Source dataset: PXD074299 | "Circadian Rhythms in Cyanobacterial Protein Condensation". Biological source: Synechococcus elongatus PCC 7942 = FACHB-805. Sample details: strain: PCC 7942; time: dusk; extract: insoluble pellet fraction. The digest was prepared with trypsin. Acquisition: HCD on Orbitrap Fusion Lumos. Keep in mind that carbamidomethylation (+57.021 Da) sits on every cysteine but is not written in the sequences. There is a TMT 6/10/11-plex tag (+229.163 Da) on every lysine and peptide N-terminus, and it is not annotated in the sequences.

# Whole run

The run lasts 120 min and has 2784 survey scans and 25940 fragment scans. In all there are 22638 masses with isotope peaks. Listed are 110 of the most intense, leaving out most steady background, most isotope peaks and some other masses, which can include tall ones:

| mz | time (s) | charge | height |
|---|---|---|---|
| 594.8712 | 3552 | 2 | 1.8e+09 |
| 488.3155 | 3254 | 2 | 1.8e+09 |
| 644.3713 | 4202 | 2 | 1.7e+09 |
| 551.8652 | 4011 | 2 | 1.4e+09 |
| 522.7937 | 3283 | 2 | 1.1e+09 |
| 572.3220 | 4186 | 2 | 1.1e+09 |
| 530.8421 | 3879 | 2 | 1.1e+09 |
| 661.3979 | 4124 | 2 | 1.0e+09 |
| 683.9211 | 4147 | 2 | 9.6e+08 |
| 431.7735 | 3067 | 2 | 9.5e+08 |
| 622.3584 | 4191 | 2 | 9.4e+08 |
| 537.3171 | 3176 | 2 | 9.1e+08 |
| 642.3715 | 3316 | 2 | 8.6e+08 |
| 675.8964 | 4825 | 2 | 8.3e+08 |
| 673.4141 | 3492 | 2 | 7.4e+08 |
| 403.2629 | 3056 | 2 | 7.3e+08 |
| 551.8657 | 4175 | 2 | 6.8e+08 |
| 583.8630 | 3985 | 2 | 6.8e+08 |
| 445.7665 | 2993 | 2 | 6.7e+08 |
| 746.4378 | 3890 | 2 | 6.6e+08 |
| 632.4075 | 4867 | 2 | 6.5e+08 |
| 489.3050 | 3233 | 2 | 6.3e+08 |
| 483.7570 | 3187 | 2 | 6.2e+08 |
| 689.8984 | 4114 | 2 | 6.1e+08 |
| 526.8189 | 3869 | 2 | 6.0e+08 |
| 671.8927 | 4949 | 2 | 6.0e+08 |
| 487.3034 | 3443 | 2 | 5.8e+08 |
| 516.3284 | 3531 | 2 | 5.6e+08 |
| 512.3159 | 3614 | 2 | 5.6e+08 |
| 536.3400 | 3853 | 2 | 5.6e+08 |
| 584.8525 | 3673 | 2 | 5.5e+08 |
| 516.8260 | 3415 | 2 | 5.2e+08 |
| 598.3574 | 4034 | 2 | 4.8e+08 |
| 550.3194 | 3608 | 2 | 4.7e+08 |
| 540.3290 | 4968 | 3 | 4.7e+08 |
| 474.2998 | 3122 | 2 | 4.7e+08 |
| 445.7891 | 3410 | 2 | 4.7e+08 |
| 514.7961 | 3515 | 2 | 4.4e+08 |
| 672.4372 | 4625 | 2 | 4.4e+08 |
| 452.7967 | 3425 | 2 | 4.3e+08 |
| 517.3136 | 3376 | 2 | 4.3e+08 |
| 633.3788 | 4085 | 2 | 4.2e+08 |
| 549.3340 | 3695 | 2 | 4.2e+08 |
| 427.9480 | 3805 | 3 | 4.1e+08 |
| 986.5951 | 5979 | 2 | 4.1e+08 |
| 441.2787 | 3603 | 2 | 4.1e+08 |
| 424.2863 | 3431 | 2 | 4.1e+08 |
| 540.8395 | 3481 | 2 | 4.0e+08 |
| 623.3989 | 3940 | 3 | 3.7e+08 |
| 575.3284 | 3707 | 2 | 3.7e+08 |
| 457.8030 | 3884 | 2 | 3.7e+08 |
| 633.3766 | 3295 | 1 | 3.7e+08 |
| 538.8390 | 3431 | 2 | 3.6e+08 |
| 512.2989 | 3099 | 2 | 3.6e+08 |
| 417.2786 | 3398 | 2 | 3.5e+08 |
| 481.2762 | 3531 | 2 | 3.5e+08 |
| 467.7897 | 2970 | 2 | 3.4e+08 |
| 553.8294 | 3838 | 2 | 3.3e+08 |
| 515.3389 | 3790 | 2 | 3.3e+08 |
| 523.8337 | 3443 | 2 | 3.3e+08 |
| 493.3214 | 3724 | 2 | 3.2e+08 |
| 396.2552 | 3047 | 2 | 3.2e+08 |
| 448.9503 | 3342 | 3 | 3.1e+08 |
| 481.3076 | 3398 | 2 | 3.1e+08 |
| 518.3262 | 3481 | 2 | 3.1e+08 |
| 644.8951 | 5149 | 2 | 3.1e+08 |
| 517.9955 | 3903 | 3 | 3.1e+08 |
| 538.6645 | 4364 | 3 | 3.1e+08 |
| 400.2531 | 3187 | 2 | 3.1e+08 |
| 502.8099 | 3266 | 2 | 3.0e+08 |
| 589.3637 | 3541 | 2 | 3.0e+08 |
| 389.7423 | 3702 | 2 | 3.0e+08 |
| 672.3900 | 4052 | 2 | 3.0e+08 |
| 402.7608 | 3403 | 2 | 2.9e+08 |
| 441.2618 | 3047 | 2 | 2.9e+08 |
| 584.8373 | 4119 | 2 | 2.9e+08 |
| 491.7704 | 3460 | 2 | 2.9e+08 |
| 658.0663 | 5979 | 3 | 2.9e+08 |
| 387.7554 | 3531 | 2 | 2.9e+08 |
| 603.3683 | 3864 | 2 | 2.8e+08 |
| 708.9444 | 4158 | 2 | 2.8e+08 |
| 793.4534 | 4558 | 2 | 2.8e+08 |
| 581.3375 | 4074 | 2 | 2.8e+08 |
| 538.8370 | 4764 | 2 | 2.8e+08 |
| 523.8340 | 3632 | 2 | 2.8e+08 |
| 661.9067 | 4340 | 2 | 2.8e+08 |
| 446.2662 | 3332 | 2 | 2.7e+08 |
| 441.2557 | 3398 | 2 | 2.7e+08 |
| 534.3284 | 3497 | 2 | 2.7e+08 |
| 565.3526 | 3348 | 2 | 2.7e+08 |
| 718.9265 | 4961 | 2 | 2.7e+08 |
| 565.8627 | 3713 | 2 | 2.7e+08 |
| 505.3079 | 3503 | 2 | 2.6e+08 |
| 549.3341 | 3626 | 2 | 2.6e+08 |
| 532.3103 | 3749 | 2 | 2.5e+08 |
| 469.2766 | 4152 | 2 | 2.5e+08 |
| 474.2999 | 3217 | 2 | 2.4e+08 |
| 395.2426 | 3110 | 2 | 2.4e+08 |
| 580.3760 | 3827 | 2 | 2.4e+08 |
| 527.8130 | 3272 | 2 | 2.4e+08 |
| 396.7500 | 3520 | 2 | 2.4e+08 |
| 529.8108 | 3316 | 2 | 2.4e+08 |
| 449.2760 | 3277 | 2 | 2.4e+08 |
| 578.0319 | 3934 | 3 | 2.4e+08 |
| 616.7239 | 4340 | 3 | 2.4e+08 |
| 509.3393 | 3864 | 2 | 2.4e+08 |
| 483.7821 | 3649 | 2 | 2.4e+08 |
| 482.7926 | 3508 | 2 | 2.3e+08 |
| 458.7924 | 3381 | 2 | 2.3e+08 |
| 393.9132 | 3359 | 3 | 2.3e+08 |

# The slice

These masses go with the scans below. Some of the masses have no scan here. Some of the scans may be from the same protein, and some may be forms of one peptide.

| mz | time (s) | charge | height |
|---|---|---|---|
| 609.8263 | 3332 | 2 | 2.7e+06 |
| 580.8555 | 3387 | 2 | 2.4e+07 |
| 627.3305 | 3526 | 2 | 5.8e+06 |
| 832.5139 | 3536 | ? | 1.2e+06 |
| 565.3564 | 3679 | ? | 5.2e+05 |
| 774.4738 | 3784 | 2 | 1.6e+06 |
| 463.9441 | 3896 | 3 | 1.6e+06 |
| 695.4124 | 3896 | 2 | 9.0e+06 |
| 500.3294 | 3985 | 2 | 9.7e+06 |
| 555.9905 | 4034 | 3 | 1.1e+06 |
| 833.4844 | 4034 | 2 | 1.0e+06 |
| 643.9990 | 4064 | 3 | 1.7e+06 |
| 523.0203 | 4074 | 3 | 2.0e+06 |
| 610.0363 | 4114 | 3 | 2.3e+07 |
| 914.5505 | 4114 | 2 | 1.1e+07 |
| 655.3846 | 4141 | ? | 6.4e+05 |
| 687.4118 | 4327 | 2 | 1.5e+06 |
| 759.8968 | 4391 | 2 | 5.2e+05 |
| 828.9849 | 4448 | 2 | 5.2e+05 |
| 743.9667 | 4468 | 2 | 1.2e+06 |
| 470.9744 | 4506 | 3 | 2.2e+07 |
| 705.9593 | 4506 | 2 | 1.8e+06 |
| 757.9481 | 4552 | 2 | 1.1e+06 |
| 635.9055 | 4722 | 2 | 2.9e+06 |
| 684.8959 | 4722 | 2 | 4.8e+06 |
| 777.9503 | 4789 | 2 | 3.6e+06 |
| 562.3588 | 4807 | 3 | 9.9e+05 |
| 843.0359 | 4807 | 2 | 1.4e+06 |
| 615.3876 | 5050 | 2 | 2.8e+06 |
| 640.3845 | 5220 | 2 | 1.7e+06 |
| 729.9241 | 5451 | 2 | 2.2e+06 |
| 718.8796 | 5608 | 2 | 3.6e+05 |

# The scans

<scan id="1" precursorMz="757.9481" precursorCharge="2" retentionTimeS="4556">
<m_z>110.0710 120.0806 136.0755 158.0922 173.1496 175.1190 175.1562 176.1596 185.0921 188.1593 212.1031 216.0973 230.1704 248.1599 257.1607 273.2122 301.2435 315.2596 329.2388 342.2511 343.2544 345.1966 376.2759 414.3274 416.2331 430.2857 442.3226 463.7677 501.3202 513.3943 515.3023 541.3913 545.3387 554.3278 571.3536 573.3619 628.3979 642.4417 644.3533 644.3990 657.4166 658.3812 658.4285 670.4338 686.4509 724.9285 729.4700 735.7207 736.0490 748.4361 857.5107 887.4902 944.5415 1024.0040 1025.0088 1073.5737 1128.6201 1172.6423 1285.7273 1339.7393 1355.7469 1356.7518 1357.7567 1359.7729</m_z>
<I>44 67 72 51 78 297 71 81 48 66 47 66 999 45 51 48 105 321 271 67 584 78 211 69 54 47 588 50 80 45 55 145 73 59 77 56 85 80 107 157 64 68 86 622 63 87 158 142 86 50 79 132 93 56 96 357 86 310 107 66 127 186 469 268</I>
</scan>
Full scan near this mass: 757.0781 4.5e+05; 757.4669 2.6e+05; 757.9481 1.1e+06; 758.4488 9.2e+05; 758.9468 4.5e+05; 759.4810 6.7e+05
Ion assignments:
ion	m/z
y1+	175.1190
y5+	571.3536
y6+	658.3812
y8+	887.4902
y9+	1073.5737
y10+	1172.6423
b1+	343.2544
b2+	442.3226
b3+	628.3979
b5+	857.5107
b6+	944.5415
b8+	1128.6201
y1-NH3+	158.0922
y2-NH3+	257.1607
y5-NH3+	554.3278
a1+	315.2596
a2+	414.3274
intact tag	230.1704
Peptide: IVWQTSPSLVR, probability 0.99
Protein: TPR repeat (Synpcc7942_0208, Q31RS9)

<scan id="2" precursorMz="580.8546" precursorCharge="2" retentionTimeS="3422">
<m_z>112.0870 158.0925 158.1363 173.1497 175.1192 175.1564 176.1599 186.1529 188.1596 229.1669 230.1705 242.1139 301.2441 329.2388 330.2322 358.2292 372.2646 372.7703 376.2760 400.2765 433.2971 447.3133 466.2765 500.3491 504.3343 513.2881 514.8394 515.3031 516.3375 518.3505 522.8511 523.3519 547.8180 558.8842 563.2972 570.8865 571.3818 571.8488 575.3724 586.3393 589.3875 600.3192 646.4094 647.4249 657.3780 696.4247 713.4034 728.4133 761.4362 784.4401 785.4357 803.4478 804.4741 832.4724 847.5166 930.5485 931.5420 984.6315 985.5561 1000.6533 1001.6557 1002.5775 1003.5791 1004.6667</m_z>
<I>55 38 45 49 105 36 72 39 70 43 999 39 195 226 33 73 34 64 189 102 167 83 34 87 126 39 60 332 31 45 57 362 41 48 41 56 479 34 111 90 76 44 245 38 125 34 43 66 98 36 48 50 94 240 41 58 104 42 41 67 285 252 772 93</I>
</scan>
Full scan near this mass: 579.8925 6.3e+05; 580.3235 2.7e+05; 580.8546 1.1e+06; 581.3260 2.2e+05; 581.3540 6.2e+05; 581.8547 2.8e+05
Ion assignments:
ion	m/z
y1+	376.2760
y2+	433.2971
y3+	504.3343
y4+	575.3724
y5+	646.4094
y6+	761.4362
y7+	832.4724
b1+	329.2388
b2+	400.2765
b3+	515.3031
b4+	586.3393
b5+	657.3780
b6+	728.4133
b7+	785.4357
a1+	301.2441
prec-H2O++	571.8488
intact tag	230.1705
Peptide: VADAAAGK, probability 0.99
Protein: FAD-dependent thymidylate synthase (Synpcc7942_1044, Q31PE5)

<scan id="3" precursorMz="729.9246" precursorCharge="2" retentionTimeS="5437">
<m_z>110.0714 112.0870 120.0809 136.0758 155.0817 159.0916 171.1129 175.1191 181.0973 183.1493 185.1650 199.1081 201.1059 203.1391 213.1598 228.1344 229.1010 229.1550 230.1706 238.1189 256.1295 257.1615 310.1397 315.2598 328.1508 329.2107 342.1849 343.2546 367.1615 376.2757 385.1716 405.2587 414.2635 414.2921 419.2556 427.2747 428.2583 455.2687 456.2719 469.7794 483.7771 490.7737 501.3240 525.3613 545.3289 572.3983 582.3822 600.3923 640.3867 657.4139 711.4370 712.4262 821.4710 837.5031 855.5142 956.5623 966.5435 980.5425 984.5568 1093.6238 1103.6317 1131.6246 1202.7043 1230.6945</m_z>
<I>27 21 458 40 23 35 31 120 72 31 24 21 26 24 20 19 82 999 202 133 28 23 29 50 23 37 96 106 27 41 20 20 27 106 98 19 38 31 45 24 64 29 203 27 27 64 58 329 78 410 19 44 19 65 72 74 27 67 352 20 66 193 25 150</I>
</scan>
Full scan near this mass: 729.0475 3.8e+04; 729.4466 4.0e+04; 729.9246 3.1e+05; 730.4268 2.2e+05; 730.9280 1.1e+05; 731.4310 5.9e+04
Ion assignments:
ion	m/z
y2+	229.1550
b1+	343.2546
b2+	414.2921
b3+	501.3240
b4+	600.3923
b5+	657.4139
b7+	855.5142
b8+	984.5568
b9+	1131.6246
b10+	1230.6945
b4-H2O+	582.3822
b7-H2O+	837.5031
b8-H2O+	966.5435
a1+	315.2598
a4+	572.3983
a8+	956.5623
a9+	1103.6317
a10+	1202.7043
GP internal	155.0817
PT-CO internal	171.1129
PT-H2O internal	181.0973
PT internal	199.1081
GPT-H2O internal	238.1189
GPT internal	256.1295
PTE-H2O internal	310.1397
PTE internal	328.1508
GPTE internal	385.1716
immonium F	120.0809
intact tag	230.1706
Peptide: IASVGPTEFVPL, probability 0.99
Protein: IMP dehydrogenase related 2 (Synpcc7942_1831, Q31M58)

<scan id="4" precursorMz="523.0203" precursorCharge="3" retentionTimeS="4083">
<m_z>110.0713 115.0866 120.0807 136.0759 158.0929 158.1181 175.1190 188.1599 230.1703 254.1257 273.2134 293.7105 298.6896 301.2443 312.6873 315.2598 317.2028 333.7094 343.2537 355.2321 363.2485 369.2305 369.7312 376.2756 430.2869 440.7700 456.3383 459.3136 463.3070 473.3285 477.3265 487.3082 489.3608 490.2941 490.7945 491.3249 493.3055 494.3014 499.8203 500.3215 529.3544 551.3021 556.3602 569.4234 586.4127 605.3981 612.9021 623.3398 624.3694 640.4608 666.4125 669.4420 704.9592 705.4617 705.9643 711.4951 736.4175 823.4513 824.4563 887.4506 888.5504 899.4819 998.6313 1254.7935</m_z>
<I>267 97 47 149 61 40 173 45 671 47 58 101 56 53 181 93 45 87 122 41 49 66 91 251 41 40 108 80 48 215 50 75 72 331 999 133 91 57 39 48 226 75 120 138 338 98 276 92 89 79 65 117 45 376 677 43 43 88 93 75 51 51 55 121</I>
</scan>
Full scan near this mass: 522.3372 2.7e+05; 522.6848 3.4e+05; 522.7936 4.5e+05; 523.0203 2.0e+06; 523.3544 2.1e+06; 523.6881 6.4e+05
Ion assignments:
ion	m/z
y1+	376.2756
y2+	489.3608
y3+	586.4127
y3++	293.7105
y8+	998.6313
y8++	499.8203
y9++	556.3602
y10++	612.9021
b1+	343.2537
b2+	456.3383
b3+	569.4234
b4+	640.4608
b5+	711.4951
b8++	491.3249
y4-NH3++	363.2485
a1+	315.2598
intact tag	230.1703
y8++ isotope	500.3215
Peptide: ILIAAGGRPIK, probability 0.99
Protein: Glutathione reductase (Synpcc7942_0842, Q31PZ6)

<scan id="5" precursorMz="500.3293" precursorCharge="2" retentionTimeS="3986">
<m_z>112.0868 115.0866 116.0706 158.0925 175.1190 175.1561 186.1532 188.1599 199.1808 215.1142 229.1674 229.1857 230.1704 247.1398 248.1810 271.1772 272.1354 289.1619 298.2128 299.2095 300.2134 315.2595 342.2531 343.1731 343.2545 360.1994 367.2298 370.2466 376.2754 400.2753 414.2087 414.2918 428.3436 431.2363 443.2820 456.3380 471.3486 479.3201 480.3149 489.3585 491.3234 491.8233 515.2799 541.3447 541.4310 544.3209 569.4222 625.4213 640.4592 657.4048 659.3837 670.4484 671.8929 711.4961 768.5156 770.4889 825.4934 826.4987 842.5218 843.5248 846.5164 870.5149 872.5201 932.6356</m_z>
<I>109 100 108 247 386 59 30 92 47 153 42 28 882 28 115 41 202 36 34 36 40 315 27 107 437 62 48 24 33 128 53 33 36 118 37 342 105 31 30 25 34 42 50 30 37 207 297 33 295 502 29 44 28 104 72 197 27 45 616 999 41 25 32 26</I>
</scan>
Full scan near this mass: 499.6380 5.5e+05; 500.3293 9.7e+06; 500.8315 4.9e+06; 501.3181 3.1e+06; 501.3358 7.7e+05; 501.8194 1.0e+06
Compared with scan 4, this peptide measures about 567.40 Da lighter. The peaks in common include that scan's b1+, b2+, b3+, b4+ and b5+. Moved by the same mass: scan 4's y8+ to 431.2363 (y5+ here).
Ion assignments:
ion	m/z
y1+	175.1190
y3+	289.1619
y4+	360.1994
y5+	431.2363
y6+	544.3209
y7+	657.4048
b1+	343.2545
b2+	456.3380
b3+	569.4222
b4+	640.4592
b5+	711.4961
b6+	768.5156
y1-NH3+	158.0925
y2-NH3+	215.1142
y3-NH3+	272.1354
y4-NH3+	343.1731
y5-NH3+	414.2087
a1+	315.2595
a2+	428.3436
a3+	541.4310
prec-H2O++	491.3234
LIA internal	298.2128
immonium R-NH3	112.0868
intact tag	230.1704
prec-H2O++ isotope	491.8233
Peptide: ILIAAGGR, probability 0.99
Protein: Glutathione reductase (Synpcc7942_0842, Q31PZ6)

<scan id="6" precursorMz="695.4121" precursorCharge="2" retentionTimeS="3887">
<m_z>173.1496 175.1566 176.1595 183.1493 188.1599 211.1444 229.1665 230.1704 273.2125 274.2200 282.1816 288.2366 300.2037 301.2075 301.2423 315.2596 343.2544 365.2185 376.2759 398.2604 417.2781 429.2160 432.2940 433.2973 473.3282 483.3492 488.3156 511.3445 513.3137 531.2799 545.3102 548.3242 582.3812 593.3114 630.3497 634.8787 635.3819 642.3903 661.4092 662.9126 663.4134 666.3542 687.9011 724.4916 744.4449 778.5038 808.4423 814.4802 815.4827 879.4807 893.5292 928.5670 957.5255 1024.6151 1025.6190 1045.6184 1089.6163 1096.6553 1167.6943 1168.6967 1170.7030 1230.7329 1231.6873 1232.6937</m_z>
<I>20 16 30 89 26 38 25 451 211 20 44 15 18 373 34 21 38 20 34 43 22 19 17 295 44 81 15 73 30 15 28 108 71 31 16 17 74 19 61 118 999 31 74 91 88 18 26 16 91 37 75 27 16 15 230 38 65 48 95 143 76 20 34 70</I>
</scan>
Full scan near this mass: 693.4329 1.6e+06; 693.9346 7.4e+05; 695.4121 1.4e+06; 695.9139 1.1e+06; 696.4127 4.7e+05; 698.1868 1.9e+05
Ion assignments:
ion	m/z
y1+	376.2759
y2+	433.2973
y3+	548.3242
y4+	661.4092
y5+	808.4423
y6+	879.4807
y8+	1089.6163
y8++	545.3102
b1+	301.2075
b2+	398.2604
b3+	511.3445
b4+	582.3812
b7+	957.5255
y5-CH4SO+	744.4449
y6-CH4SO+	815.4827
y7-CH4SO+	928.5670
y8-CH4SO+	1025.6190
y8-CH4SO++	513.3137
b6-CH4SO+	778.5038
b7-CH4SO+	893.5292
a1+	273.2125
a3+	483.3492
prec-CH4SO++	663.4134
PIA internal	282.1816
PIAM[Oxidation] internal	429.2160
intact tag	230.1704
a1+ isotope	274.2200
Peptide: APIAM[Oxidation]IDGK, probability 0.99
Protein: Protochlorophyllide reductase (SEA0022, Q935X4)

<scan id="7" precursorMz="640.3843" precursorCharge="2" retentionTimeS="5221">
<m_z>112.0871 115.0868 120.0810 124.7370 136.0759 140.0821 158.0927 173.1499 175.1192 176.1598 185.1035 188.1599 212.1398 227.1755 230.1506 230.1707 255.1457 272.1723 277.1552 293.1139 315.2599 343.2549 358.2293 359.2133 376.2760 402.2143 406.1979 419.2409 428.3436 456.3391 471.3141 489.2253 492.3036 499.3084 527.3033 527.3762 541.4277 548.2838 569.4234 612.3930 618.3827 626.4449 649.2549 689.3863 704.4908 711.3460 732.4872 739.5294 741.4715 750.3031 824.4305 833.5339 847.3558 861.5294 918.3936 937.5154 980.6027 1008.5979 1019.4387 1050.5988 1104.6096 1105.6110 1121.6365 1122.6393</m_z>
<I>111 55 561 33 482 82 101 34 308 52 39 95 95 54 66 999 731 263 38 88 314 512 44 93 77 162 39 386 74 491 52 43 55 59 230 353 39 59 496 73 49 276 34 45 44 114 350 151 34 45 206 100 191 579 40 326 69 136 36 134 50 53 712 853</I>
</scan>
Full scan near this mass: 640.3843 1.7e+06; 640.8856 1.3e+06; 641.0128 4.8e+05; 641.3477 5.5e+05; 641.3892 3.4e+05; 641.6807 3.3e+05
Ion assignments:
ion	m/z
y1+	175.1192
y2+	272.1723
y3+	419.2409
y4+	548.2838
y5+	711.3460
y6+	824.4305
y7+	937.5154
b1+	343.2549
b2+	456.3391
b3+	569.4234
b4+	732.4872
b5+	861.5294
b6+	1008.5979
y1-NH3+	158.0927
y2-NH3+	255.1457
y3-NH3+	402.2143
a1+	315.2599
a2+	428.3436
a3+	541.4277
a4+	704.4908
a5+	833.5339
a6+	980.6027
LL internal	227.1755
LY internal	277.1552
YE internal	293.1139
LYE internal	406.1979
immonium R-NH3	112.0871
immonium F	120.0810
immonium Y	136.0759
intact tag	230.1707
Peptide: LLLYEFPR, probability 0.99
Protein: UPF0182 protein Synpcc7942_1783 (Synpcc7942_1783, Q31MA6)

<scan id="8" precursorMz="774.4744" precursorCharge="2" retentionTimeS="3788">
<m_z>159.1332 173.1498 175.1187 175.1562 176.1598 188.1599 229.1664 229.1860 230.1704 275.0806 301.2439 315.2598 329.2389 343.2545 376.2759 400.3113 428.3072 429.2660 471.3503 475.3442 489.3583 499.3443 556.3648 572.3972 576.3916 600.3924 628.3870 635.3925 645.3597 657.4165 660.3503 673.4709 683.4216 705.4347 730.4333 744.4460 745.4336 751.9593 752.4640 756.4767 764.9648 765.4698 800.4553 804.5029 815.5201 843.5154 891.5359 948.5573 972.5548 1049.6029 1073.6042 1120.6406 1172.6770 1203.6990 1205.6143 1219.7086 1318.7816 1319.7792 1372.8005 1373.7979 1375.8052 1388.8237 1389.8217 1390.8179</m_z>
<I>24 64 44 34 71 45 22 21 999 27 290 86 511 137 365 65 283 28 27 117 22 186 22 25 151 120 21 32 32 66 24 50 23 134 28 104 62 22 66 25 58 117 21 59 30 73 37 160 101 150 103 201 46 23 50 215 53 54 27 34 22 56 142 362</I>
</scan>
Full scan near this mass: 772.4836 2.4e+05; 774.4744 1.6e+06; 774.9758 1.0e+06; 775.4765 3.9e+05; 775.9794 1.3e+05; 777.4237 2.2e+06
Ion assignments:
ion	m/z
y1+	376.2759
y2+	475.3442
y3+	576.3916
y4+	705.4347
y5+	804.5029
y6+	891.5359
y7+	948.5573
y8+	1049.6029
y9+	1120.6406
y10+	1219.7086
b1+	329.2389
b2+	428.3072
b3+	499.3443
b4+	600.3924
b5+	657.4165
b6+	744.4460
b7+	843.5154
b8+	972.5548
b9+	1073.6042
b10+	1172.6770
a1+	301.2439
a2+	400.3113
a3+	471.3503
a4+	572.3972
a7+	815.5201
prec-H2O++	765.4698
intact tag	230.1704
Peptide: VVATGSVETVK, probability 0.99
Protein: ATPase (Synpcc7942_1639, Q31MQ0)

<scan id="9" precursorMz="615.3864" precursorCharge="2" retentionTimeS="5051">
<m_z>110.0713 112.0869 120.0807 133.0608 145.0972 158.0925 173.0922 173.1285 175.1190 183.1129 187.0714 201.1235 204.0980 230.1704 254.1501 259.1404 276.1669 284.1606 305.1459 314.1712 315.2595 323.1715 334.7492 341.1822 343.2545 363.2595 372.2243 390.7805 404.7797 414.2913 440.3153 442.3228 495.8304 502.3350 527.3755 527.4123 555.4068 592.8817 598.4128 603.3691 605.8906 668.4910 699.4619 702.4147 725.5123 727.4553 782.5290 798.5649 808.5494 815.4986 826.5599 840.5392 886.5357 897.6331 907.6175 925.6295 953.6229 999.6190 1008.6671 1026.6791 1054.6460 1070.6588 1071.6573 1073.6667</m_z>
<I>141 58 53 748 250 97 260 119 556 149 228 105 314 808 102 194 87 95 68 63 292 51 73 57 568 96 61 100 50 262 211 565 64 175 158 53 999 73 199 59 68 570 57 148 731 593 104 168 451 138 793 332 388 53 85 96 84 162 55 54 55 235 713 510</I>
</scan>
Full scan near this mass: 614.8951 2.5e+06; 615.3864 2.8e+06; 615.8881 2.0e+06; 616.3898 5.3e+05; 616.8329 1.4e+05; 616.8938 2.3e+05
Ion assignments:
ion	m/z
y1+	133.0608
y2+	204.0980
y3+	305.1459
b1+	343.2545
b2+	442.3228
b3+	555.4068
b4+	668.4910
b5+	725.5123
b6+	826.5599
b7+	925.6295
b8+	1026.6791
y2-NH3+	187.0714
b6-H2O+	808.5494
b7-H2O+	907.6175
b8-H2O+	1008.6671
a1+	315.2595
a3+	527.4123
a6+	798.5649
a7+	897.6331
TA-CO internal	145.0972
TA internal	173.0922
TV-CO internal	173.1285
TV-H2O internal	183.1129
TV internal	201.1235
intact tag	230.1704
Peptide: LVILGTVTAN, probability 0.99
Protein: Protochlorophyllide reductase (SEA0022, Q935X4)

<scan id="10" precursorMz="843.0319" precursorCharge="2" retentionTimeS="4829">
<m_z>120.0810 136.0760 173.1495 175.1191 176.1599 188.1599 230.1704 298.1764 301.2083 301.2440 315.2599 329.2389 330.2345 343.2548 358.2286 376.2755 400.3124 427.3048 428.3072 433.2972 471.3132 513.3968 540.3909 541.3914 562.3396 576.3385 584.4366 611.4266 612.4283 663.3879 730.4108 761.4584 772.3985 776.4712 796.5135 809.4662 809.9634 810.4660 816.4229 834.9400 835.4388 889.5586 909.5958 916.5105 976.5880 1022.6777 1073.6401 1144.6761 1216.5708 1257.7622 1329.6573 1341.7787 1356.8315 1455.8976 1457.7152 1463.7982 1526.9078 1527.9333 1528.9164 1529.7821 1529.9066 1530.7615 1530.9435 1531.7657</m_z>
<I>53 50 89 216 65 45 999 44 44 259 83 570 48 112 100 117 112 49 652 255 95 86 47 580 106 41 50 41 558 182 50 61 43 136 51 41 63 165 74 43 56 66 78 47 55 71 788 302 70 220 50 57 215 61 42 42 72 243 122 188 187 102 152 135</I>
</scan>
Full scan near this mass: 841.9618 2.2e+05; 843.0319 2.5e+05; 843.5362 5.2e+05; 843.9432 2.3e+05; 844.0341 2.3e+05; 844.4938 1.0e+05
Ion assignments:
ion	m/z
y1+	376.2755
y2+	433.2972
y3+	562.3396
y4+	663.3879
y5+	776.4712
y6+	889.5586
y7+	976.5880
y8+	1073.6401
y9+	1144.6761
y10+	1257.7622
y11+	1356.8315
b1+	329.2389
b2+	428.3072
b3+	541.3914
b4+	612.4283
b6+	796.5135
b7+	909.5958
b8+	1022.6777
a1+	301.2440
a2+	400.3124
a3+	513.3968
a4+	584.4366
PSL internal	298.1764
intact tag	230.1704
Peptide: VVIAPSLLTEGK, probability 0.99
Protein: IMP dehydrogenase related 2 (Synpcc7942_1831, Q31M58)

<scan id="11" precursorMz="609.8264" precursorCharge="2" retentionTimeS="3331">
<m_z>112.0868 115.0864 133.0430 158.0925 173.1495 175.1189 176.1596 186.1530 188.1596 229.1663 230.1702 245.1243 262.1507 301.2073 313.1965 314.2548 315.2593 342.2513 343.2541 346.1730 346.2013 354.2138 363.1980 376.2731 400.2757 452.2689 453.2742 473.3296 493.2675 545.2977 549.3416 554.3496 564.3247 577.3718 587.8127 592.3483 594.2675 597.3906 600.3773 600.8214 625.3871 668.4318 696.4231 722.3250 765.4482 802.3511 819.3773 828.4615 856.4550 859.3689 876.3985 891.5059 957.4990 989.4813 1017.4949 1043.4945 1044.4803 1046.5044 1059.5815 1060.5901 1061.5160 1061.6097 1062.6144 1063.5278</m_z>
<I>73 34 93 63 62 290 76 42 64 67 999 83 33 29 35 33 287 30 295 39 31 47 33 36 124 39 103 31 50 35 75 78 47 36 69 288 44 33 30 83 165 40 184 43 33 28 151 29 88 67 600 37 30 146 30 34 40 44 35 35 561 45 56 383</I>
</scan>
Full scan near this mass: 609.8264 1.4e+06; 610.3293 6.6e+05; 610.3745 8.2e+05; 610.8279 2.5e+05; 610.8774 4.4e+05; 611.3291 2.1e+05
Ion assignments:
ion	m/z
y1+	175.1189
y2+	262.1507
y3+	363.1980
y5+	594.2675
y7+	722.3250
y8+	819.3773
y9+	876.3985
b1+	343.2541
b2+	400.2757
b4+	554.3496
b5+	625.3871
b6+	696.4231
b7+	856.4550
b8+	957.4990
y1-NH3+	158.0925
y2-NH3+	245.1243
y3-NH3+	346.1730
y8-NH3+	802.3511
y9-NH3+	859.3689
a1+	315.2593
a5+	597.3906
a6+	668.4318
a7+	828.4615
prec-H2O++	600.8214
immonium R-NH3	112.0868
immonium C(cam)	133.0430
intact tag	230.1702
Peptide: IGPGAACTSR, probability 0.99
Protein: IMP dehydrogenase related 2 (Synpcc7942_1831, Q31M58)

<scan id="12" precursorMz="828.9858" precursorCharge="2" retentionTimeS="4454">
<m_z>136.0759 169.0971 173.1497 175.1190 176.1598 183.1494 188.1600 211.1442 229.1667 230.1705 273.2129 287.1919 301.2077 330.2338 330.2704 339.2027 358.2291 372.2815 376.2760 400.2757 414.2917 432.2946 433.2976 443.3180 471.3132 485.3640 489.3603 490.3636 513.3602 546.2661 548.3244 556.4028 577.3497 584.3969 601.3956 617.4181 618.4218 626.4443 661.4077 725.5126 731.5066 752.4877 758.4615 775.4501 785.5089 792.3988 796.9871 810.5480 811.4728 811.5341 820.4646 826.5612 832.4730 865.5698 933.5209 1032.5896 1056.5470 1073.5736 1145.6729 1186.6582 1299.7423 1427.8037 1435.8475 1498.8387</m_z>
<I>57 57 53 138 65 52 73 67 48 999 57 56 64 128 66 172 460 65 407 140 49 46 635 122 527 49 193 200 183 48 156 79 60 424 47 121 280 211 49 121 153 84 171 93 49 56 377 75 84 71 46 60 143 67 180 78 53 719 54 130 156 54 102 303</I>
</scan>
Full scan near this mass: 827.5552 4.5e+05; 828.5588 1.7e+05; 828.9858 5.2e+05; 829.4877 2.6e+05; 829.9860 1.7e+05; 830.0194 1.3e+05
Ion assignments:
ion	m/z
y1+	175.1190
y7+	792.3988
y10+	1073.5736
y11+	1186.6582
y12+	1299.7423
b1+	358.2291
b2+	471.3132
b3+	584.3969
b5+	752.4877
b6+	865.5698
y4-NH3+	546.2661
y10-NH3+	1056.5470
a1+	330.2338
a2+	443.3180
a3+	556.4028
prec-NH3++	820.4646
immonium Y	136.0759
intact tag	230.1705
Peptide: QLIPAIATGPQYR, probability 0.99
Protein: Phosphate ABC transporter permease (Synpcc7942_2135, Q31LA4)

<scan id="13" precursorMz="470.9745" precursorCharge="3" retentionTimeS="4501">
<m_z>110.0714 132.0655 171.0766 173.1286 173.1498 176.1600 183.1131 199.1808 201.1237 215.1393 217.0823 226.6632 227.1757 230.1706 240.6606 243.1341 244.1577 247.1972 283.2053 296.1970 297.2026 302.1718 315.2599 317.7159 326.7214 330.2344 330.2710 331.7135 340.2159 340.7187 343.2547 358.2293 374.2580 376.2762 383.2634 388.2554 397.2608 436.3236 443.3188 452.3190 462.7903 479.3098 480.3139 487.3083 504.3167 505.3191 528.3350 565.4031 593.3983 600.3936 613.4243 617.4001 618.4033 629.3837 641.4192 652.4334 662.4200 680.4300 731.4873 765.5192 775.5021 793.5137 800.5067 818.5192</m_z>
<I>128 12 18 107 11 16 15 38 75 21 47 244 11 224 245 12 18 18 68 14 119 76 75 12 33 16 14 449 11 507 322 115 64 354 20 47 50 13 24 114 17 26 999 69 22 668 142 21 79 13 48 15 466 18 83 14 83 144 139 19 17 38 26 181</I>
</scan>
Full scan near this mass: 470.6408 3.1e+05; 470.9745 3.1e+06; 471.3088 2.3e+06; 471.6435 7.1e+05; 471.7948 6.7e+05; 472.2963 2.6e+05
Ion assignments:
ion	m/z
y1+	376.2762
y2+	505.3191
y3+	618.4033
y4+	731.4873
y5+	818.5192
b1+	343.2547
b2+	480.3139
b2++	240.6606
b3+	593.3983
b3++	297.2026
b4+	680.4300
b4++	340.7187
b5+	793.5137
b5++	397.2608
y2-H2O+	487.3083
y2-H2O++	244.1577
y3-H2O+	600.3936
y5-H2O+	800.5067
b4-H2O+	662.4200
b4-H2O++	331.7135
b5-H2O+	775.5021
b5-H2O++	388.2554
a1+	315.2599
a2+	452.3190
a3+	565.4031
a4+	652.4334
a5+	765.5192
IS-CO internal	173.1286
IS-H2O internal	183.1131
LL-CO internal	199.1808
IS internal	201.1237
LE-CO internal	215.1393
LL internal	227.1757
LE internal	243.1341
immonium H	110.0714
intact tag	230.1706
Peptide: LHISLLEK, probability 0.99
Protein: Glutathione reductase (Synpcc7942_0842, Q31PZ6)

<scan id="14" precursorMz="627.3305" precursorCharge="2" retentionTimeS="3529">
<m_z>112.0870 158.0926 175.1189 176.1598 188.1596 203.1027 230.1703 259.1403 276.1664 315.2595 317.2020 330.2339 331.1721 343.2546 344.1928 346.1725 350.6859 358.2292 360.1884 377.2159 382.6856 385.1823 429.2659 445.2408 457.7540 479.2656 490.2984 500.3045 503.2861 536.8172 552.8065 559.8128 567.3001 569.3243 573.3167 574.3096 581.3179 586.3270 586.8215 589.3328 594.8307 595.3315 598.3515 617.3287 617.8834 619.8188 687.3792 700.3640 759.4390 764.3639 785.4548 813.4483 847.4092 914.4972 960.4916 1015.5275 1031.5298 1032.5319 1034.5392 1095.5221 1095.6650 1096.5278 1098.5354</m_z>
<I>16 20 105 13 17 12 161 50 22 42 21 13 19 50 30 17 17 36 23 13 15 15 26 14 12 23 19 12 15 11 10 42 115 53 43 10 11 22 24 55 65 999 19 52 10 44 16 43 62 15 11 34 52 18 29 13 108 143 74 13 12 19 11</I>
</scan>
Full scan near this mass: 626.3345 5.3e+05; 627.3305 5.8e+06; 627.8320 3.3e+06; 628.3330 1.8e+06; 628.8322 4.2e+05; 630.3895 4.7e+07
Ion assignments:
ion	m/z
y1+	175.1189
y2+	276.1664
y3+	377.2159
y4+	490.2984
b1+	343.2546
b2+	503.2861
b3+	617.3287
b4+	764.3639
y1-NH3+	158.0926
y2-NH3+	259.1403
y3-NH3+	360.1884
y6-CH4SO+	687.3792
y7-CH4SO+	847.4092
b4-CH4SO+	700.3640
b5-CH4SO+	813.4483
b6-CH4SO+	914.4972
b6-H2O+	960.4916
a1+	315.2595
a3+	589.3328
prec-CH4SO++	595.3315
immonium R-NH3	112.0870
intact tag	230.1703
Peptide: LCNM[Oxidation]ITTR, probability 0.99
Protein: Protochlorophyllide reductase (SEA0022, Q935X4)

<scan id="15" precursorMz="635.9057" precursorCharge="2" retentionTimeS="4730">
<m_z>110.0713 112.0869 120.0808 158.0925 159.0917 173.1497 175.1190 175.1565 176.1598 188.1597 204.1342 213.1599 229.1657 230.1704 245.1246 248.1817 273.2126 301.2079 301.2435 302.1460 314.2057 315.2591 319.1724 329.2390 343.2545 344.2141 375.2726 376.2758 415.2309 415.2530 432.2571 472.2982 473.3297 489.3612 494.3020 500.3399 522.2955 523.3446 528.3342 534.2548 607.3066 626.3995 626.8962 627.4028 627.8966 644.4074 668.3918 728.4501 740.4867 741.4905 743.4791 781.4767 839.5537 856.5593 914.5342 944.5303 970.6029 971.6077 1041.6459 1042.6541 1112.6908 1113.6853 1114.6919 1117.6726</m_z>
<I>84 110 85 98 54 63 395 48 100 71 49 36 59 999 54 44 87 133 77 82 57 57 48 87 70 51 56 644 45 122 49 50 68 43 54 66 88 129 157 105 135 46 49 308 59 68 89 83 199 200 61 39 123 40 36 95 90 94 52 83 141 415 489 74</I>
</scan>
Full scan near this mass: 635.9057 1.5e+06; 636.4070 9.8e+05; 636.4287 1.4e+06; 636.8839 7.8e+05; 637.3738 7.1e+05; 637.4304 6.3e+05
Ion assignments:
ion	m/z
y1+	175.1190
y3+	319.1724
y4+	432.2571
y6+	644.4074
y7+	743.4791
y8+	856.5593
y9+	970.6029
b1+	301.2079
b2+	415.2530
b3+	528.3342
b4+	627.4028
b5+	740.4867
b6+	839.5537
y1-NH3+	158.0925
y2-NH3+	245.1246
y3-NH3+	302.1460
y4-NH3+	415.2309
y6-H2O+	626.3995
a1+	273.2126
a3+	500.3399
prec-H2O++	626.8962
immonium R-NH3	112.0869
intact tag	230.1704
y9+ isotope	971.6077
Peptide: ANLVLVLGSR, probability 0.99
Protein: sucrose-phosphate synthase (Synpcc7942_0808, Q31Q29)

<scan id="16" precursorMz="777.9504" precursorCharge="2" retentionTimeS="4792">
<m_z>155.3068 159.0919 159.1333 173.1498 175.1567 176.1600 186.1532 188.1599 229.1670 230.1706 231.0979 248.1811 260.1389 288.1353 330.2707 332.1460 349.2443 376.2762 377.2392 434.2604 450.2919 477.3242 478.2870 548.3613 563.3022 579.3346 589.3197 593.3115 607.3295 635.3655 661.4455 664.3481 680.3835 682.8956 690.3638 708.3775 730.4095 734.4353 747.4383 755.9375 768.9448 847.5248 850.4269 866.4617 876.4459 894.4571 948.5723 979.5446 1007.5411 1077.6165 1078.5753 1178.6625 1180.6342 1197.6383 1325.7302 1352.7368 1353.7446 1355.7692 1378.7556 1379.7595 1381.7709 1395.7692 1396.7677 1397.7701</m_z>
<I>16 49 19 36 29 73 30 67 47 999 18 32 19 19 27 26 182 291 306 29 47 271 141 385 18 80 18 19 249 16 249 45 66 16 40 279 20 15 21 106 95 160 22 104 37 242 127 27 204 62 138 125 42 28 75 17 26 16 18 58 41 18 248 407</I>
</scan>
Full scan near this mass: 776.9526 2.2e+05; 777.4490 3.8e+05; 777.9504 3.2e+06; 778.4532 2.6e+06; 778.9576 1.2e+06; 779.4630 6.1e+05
Ion assignments:
ion	m/z
y1+	376.2762
y2+	477.3242
y3+	548.3613
y4+	661.4455
y5+	847.5248
y6+	948.5723
y7+	1077.6165
y8+	1178.6625
b1+	377.2392
b2+	478.2870
b3+	607.3295
b4+	708.3775
b5+	894.4571
b6+	1007.5411
b7+	1078.5753
b3-H2O+	589.3197
b4-H2O+	690.3638
b5-H2O+	876.4459
a1+	349.2443
a2+	450.2919
a3+	579.3346
a4+	680.3835
a5+	866.4617
a6+	979.5446
prec-H2O++	768.9448
TE internal	231.0979
TW-CO internal	260.1389
TW internal	288.1353
TET internal	332.1460
immonium W	159.0919
intact tag	230.1706
Peptide: FTETWLATK, probability 0.99
Protein: Cell division protein Ftn2 (Synpcc7942_1943, Q93AK0)

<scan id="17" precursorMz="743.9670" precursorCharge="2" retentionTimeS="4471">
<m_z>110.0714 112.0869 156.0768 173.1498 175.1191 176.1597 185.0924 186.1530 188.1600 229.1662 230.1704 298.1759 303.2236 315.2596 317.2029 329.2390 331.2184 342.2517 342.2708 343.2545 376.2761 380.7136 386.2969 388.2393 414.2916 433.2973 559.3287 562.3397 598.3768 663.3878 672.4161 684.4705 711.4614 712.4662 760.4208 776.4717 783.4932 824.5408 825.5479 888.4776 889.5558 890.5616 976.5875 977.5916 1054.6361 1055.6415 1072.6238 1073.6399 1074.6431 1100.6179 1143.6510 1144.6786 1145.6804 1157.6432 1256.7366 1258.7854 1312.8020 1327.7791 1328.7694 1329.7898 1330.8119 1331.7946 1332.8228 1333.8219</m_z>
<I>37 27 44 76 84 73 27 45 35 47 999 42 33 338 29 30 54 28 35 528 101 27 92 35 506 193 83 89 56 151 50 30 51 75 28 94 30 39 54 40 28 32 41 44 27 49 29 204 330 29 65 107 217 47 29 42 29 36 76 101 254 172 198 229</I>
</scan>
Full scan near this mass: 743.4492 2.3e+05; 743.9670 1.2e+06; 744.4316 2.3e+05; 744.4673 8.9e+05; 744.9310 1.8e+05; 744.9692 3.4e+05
Against scan 10, the neutral mass is about 198.13 Da lighter. The peaks in common include that scan's y2+, y3+, y4+, y5+, y6+, y7+, y8+ and y9+. Shifted by that mass: that scan's b3+ to 343.2545 (b1+ here), b4+ to 414.2916 (b2+ here), b6+ to 598.3768 (b4+ here), b7+ to 711.4614 (b5+ here), b8+ to 824.5408 (b6+ here).
Ion assignments:
ion	m/z
y1+	376.2761
y2+	433.2973
y3+	562.3397
y4+	663.3878
y5+	776.4717
y6+	889.5558
y7+	976.5875
y8+	1073.6399
y9+	1144.6786
b1+	343.2545
b2+	414.2916
b4+	598.3768
b5+	711.4614
b6+	824.5408
b8+	1054.6361
a1+	315.2596
a2+	386.2969
PSL internal	298.1759
intact tag	230.1704
y7+ isotope	977.5916
Peptide: IAPSLLTEGK, probability 0.99
Protein: IMP dehydrogenase related 2 (Synpcc7942_1831, Q31M58)

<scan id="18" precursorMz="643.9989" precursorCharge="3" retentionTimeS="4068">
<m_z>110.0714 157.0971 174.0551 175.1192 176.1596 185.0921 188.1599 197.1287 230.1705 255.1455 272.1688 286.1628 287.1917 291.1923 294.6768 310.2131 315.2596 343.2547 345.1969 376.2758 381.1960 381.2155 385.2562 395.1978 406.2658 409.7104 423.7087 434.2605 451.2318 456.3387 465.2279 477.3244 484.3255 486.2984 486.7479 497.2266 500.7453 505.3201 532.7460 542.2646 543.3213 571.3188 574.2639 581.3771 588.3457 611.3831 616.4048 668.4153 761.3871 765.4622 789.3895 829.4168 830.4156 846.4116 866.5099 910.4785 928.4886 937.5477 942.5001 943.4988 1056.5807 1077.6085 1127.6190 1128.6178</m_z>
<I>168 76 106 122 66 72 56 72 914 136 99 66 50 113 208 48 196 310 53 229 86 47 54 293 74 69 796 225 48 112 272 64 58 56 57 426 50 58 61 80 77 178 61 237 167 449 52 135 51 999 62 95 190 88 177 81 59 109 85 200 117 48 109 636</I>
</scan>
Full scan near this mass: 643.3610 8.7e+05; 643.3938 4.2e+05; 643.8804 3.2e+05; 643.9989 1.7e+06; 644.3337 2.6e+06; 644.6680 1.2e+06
Ion assignments:
ion	m/z
y1+	175.1192
y2+	272.1688
y3+	385.2562
y4+	484.3255
y5+	581.3771
y5++	291.1923
y6+	668.4153
y7+	765.4622
y8+	866.5099
y9+	937.5477
b1+	287.1917
b2+	434.2605
b3+	571.3188
b3++	286.1628
b4+	789.3895
b4++	395.1978
b5+	846.4116
b5++	423.7087
b6++	497.2266
b7++	532.7460
y2-NH3+	255.1455
y11-CH4SO+	1077.6085
b8-H2O++	574.2639
a2+	406.2658
a3+	543.3213
a4+	761.3871
PS-CO internal	157.0971
PS internal	185.0921
PV internal	197.1287
PVL internal	310.2131
PSPV internal	381.2155
immonium H	110.0714
intact tag	230.1705
Peptide: GFHW[Dioxidation]GM[Oxidation]ATPSPVLPR, probability 0.90
Protein: IMP dehydrogenase related 2 (Synpcc7942_1831, Q31M58)

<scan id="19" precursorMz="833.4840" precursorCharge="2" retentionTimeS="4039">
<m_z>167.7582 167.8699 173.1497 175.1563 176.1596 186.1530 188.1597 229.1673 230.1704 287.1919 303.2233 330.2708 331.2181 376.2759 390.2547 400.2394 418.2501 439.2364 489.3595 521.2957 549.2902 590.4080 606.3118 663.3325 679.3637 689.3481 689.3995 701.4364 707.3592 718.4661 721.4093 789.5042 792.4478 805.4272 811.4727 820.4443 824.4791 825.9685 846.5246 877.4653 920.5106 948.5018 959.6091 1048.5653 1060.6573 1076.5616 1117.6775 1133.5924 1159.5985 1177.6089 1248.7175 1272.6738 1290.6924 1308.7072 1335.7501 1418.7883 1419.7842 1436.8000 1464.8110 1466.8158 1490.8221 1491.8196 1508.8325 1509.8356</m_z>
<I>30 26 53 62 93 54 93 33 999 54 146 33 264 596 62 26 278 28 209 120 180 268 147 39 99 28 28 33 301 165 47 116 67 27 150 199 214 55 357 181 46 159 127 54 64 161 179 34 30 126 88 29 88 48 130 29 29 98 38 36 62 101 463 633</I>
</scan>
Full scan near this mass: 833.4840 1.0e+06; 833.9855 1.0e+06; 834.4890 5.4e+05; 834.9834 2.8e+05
Ion assignments:
ion	m/z
y1+	376.2759
y2+	489.3595
y3+	590.4080
y4+	718.4661
y5+	789.5042
y6+	846.5246
y7+	959.6091
y8+	1060.6573
y9+	1117.6775
y10+	1248.7175
y11+	1335.7501
b1+	331.2181
b2+	418.2501
b3+	549.2902
b4+	606.3118
b5+	707.3592
b6+	820.4443
b7+	877.4653
b8+	948.5018
b9+	1076.5616
b10+	1177.6089
b11+	1290.6924
y4-NH3+	701.4364
b2-H2O+	400.2394
b5-H2O+	689.3481
b10-H2O+	1159.5985
b11-H2O+	1272.6738
a1+	303.2233
a2+	390.2547
a3+	521.2957
a5+	679.3637
a6+	792.4478
a8+	920.5106
a9+	1048.5653
prec-H2O++	824.4791
intact tag	230.1704
Peptide: TSMGTLGAQTLK, probability 0.99
Protein: IMP dehydrogenase related 2 (Synpcc7942_1831, Q31M58)

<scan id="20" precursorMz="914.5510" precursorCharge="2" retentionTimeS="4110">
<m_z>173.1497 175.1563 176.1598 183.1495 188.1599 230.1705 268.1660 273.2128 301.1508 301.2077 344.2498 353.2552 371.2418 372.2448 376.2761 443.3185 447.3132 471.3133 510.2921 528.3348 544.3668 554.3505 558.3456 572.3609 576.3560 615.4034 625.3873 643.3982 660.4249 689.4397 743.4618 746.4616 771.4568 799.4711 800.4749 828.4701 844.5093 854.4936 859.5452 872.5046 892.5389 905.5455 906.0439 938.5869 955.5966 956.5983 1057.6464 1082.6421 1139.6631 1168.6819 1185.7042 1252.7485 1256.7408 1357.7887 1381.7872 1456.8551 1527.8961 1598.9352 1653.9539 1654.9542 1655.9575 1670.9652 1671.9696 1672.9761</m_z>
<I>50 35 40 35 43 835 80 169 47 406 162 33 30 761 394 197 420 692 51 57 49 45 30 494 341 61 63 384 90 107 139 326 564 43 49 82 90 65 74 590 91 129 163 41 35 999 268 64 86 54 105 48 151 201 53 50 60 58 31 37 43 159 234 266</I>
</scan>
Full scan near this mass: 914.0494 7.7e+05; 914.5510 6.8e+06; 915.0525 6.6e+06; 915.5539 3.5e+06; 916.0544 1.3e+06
Ion assignments:
ion	m/z
y1+	376.2761
y2+	447.3132
y3+	576.3560
y4+	689.4397
y5+	746.4616
y6+	859.5452
y7+	956.5983
y8+	1057.6464
y9+	1185.7042
y10+	1256.7408
y11+	1357.7887
y12+	1456.8551
y13+	1527.8961
b1+	301.2077
b2+	372.2448
b3+	471.3133
b4+	572.3609
b5+	643.3982
b6+	771.4568
b7+	872.5046
b9+	1082.6421
b10+	1139.6631
b11+	1252.7485
b12+	1381.7872
y3-H2O+	558.3456
y7-H2O+	938.5869
y9-NH3+	1168.6819
b4-H2O+	554.3505
b5-H2O+	625.3873
b7-H2O+	854.4936
a1+	273.2128
a2+	344.2498
a3+	443.3185
a4+	544.3668
a5+	615.4034
a6+	743.4618
a7+	844.5093
prec-H2O++	905.5455
prec-NH3++	906.0439
PLG internal	268.1660
TAQ internal	301.1508
PLGIE internal	510.2921
intact tag	230.1705
Peptide: AAVTAQTPLGIEAK, probability 0.99
Protein: Adenylate kinase (adk, Q31L26)

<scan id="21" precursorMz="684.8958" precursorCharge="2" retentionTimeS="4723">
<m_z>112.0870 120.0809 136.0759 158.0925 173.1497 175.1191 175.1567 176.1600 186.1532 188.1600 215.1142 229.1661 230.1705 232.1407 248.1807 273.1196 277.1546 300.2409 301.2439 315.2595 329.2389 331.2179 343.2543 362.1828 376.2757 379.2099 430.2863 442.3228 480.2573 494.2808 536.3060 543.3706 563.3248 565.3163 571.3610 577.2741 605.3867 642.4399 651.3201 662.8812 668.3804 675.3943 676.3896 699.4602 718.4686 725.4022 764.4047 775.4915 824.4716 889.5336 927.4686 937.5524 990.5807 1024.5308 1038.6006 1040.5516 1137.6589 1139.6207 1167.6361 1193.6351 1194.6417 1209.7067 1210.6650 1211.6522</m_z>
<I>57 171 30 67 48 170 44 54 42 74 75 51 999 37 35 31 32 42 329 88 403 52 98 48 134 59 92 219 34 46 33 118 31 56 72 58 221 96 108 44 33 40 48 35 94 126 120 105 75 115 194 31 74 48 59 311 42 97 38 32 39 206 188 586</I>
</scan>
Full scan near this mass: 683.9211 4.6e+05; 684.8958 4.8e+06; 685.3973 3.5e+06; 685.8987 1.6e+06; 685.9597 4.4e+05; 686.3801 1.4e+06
Ion assignments:
ion	m/z
y1+	175.1191
y2+	232.1407
y3+	379.2099
y4+	480.2573
y6+	651.3201
y7+	764.4047
y8+	927.4686
y9+	1040.5516
b1+	329.2389
b2+	442.3228
b3+	605.3867
b4+	718.4686
b5+	775.4915
b6+	889.5336
b7+	990.5807
b8+	1137.6589
y1-NH3+	158.0925
y2-NH3+	215.1142
y3-NH3+	362.1828
y5-NH3+	577.2741
a1+	301.2439
GNT internal	273.1196
LY internal	277.1546
immonium R-NH3	112.0870
immonium F	120.0809
immonium Y	136.0759
intact tag	230.1705
Peptide: VLYLGNTFGR, probability 0.99
Protein: DNA polymerase I (polA, Q31RU3)

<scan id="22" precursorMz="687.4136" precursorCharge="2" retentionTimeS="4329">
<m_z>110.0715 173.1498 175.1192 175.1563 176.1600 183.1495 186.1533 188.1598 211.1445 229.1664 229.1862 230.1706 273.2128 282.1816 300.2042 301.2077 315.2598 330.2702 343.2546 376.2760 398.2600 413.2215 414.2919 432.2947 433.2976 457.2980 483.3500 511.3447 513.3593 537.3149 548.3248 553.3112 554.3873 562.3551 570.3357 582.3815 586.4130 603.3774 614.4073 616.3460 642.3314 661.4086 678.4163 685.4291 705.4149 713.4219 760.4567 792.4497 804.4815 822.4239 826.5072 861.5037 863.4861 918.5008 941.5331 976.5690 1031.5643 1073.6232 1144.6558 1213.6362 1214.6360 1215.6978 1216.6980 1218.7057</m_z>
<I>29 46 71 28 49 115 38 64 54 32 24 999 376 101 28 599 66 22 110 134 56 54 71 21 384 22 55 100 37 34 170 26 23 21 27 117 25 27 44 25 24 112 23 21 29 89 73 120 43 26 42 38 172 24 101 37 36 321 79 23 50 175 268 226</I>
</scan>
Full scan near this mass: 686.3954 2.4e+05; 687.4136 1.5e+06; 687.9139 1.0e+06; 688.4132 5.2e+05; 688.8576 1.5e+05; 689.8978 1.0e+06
Relative to scan 6, this peptide measures about 16.00 Da lighter. The peaks in common include that scan's b1+, b2+, b3+, b4+, y1+, y2+, y3+ and y4+. Shifted by that mass, divided by the ion's charge: that scan's b7+ to 941.5331, y5+ to 792.4497, y6+ to 863.4861, y8+ to 1073.6232, y8++ to 537.3149.
Ion assignments:
ion	m/z
y1+	376.2760
y2+	433.2976
y3+	548.3248
y4+	661.4086
y5+	792.4497
y6+	863.4861
y7+	976.5690
y8+	1073.6232
y8++	537.3149
b1+	301.2077
b2+	398.2600
b3+	511.3447
b4+	582.3815
b5+	713.4219
b6+	826.5072
b7+	941.5331
a1+	273.2128
a3+	483.3500
a4+	554.3873
a5+	685.4291
prec-H2O++	678.4163
PI-CO internal	183.1495
PI internal	211.1445
PIA internal	282.1816
PIAM internal	413.2215
intact tag	230.1706
Peptide: APIAMIDGK, probability 0.99
Protein: Protochlorophyllide reductase (SEA0022, Q935X4)

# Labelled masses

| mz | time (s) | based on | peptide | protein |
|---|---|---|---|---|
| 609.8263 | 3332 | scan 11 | IGPGAACTSR | IMP dehydrogenase related 2 (Q31M58) |
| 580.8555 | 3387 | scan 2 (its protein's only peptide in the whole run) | VADAAAGK | FAD-dependent thymidylate synthase (Q31PE5) (rests on one peptide) |
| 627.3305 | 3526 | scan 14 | LCNM[Oxidation]ITTR | Protochlorophyllide reductase (Q935X4) |
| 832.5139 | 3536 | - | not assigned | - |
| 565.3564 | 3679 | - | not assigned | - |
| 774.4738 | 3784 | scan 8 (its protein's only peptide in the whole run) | VVATGSVETVK | ATPase (Q31MQ0) (rests on one peptide) |
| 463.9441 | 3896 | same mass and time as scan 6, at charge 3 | APIAM[Oxidation]IDGK | Protochlorophyllide reductase (Q935X4) |
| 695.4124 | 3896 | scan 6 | APIAM[Oxidation]IDGK | Protochlorophyllide reductase (Q935X4) |
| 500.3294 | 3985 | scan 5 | ILIAAGGR | Glutathione reductase (Q31PZ6) |
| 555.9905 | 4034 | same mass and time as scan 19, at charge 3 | TSMGTLGAQTLK | IMP dehydrogenase related 2 (Q31M58) |
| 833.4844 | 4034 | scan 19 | TSMGTLGAQTLK | IMP dehydrogenase related 2 (Q31M58) |
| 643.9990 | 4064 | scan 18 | GFHW[Dioxidation]GM[Oxidation]ATPSPVLPR | IMP dehydrogenase related 2 (Q31M58) |
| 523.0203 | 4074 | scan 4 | ILIAAGGRPIK | Glutathione reductase (Q31PZ6) |
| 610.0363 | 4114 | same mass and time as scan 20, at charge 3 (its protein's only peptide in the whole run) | AAVTAQTPLGIEAK | adk (rests on one peptide) |
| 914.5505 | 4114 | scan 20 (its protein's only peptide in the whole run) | AAVTAQTPLGIEAK | adk (rests on one peptide) |
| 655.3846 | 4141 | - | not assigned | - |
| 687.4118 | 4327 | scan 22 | APIAMIDGK | Protochlorophyllide reductase (Q935X4) |
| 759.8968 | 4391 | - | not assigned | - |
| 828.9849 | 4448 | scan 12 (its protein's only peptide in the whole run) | QLIPAIATGPQYR | Phosphate ABC transporter permease (Q31LA4) (rests on one peptide) |
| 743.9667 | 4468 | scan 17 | IAPSLLTEGK | IMP dehydrogenase related 2 (Q31M58) |
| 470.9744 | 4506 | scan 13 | LHISLLEK | Glutathione reductase (Q31PZ6) |
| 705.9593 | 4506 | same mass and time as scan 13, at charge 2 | LHISLLEK | Glutathione reductase (Q31PZ6) |
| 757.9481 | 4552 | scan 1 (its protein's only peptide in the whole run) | IVWQTSPSLVR | TPR repeat (Q31RS9) (rests on one peptide) |
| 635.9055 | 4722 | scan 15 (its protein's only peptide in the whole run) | ANLVLVLGSR | sucrose-phosphate synthase (Q31Q29) (rests on one peptide) |
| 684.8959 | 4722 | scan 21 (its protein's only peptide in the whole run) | VLYLGNTFGR | polA (rests on one peptide) |
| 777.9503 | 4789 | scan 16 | FTETWLATK | Cell division protein Ftn2 (Q93AK0) |
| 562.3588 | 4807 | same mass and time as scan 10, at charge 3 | VVIAPSLLTEGK | IMP dehydrogenase related 2 (Q31M58) |
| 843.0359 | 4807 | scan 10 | VVIAPSLLTEGK | IMP dehydrogenase related 2 (Q31M58) |
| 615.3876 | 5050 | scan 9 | LVILGTVTAN | Protochlorophyllide reductase (Q935X4) |
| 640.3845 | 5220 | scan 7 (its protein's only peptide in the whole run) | LLLYEFPR | Synpcc7942_1783 (rests on one peptide) |
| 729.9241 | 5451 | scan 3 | IASVGPTEFVPL | IMP dehydrogenase related 2 (Q31M58) |
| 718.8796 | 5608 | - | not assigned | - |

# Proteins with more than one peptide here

- Scans 3, 10, 11, 17, 18 and 19: 6 peptides of IMP dehydrogenase related 2 (Synpcc7942_1831, Q31M58). These scans cover residues 94-105, 216-225, 297-311, 346-357 and 364-375 of its 387 residues.
- Scans 4, 5 and 13: 3 peptides of Glutathione reductase (Synpcc7942_0842, Q31PZ6). These scans cover residues 97-104 and 134-144 of its 446 residues.
- Scans 6, 9, 14 and 22: 3 peptides of Protochlorophyllide reductase (SEA0022, Q935X4). These scans cover residues 140-149, 177-185 and 198-205 of its 321 residues.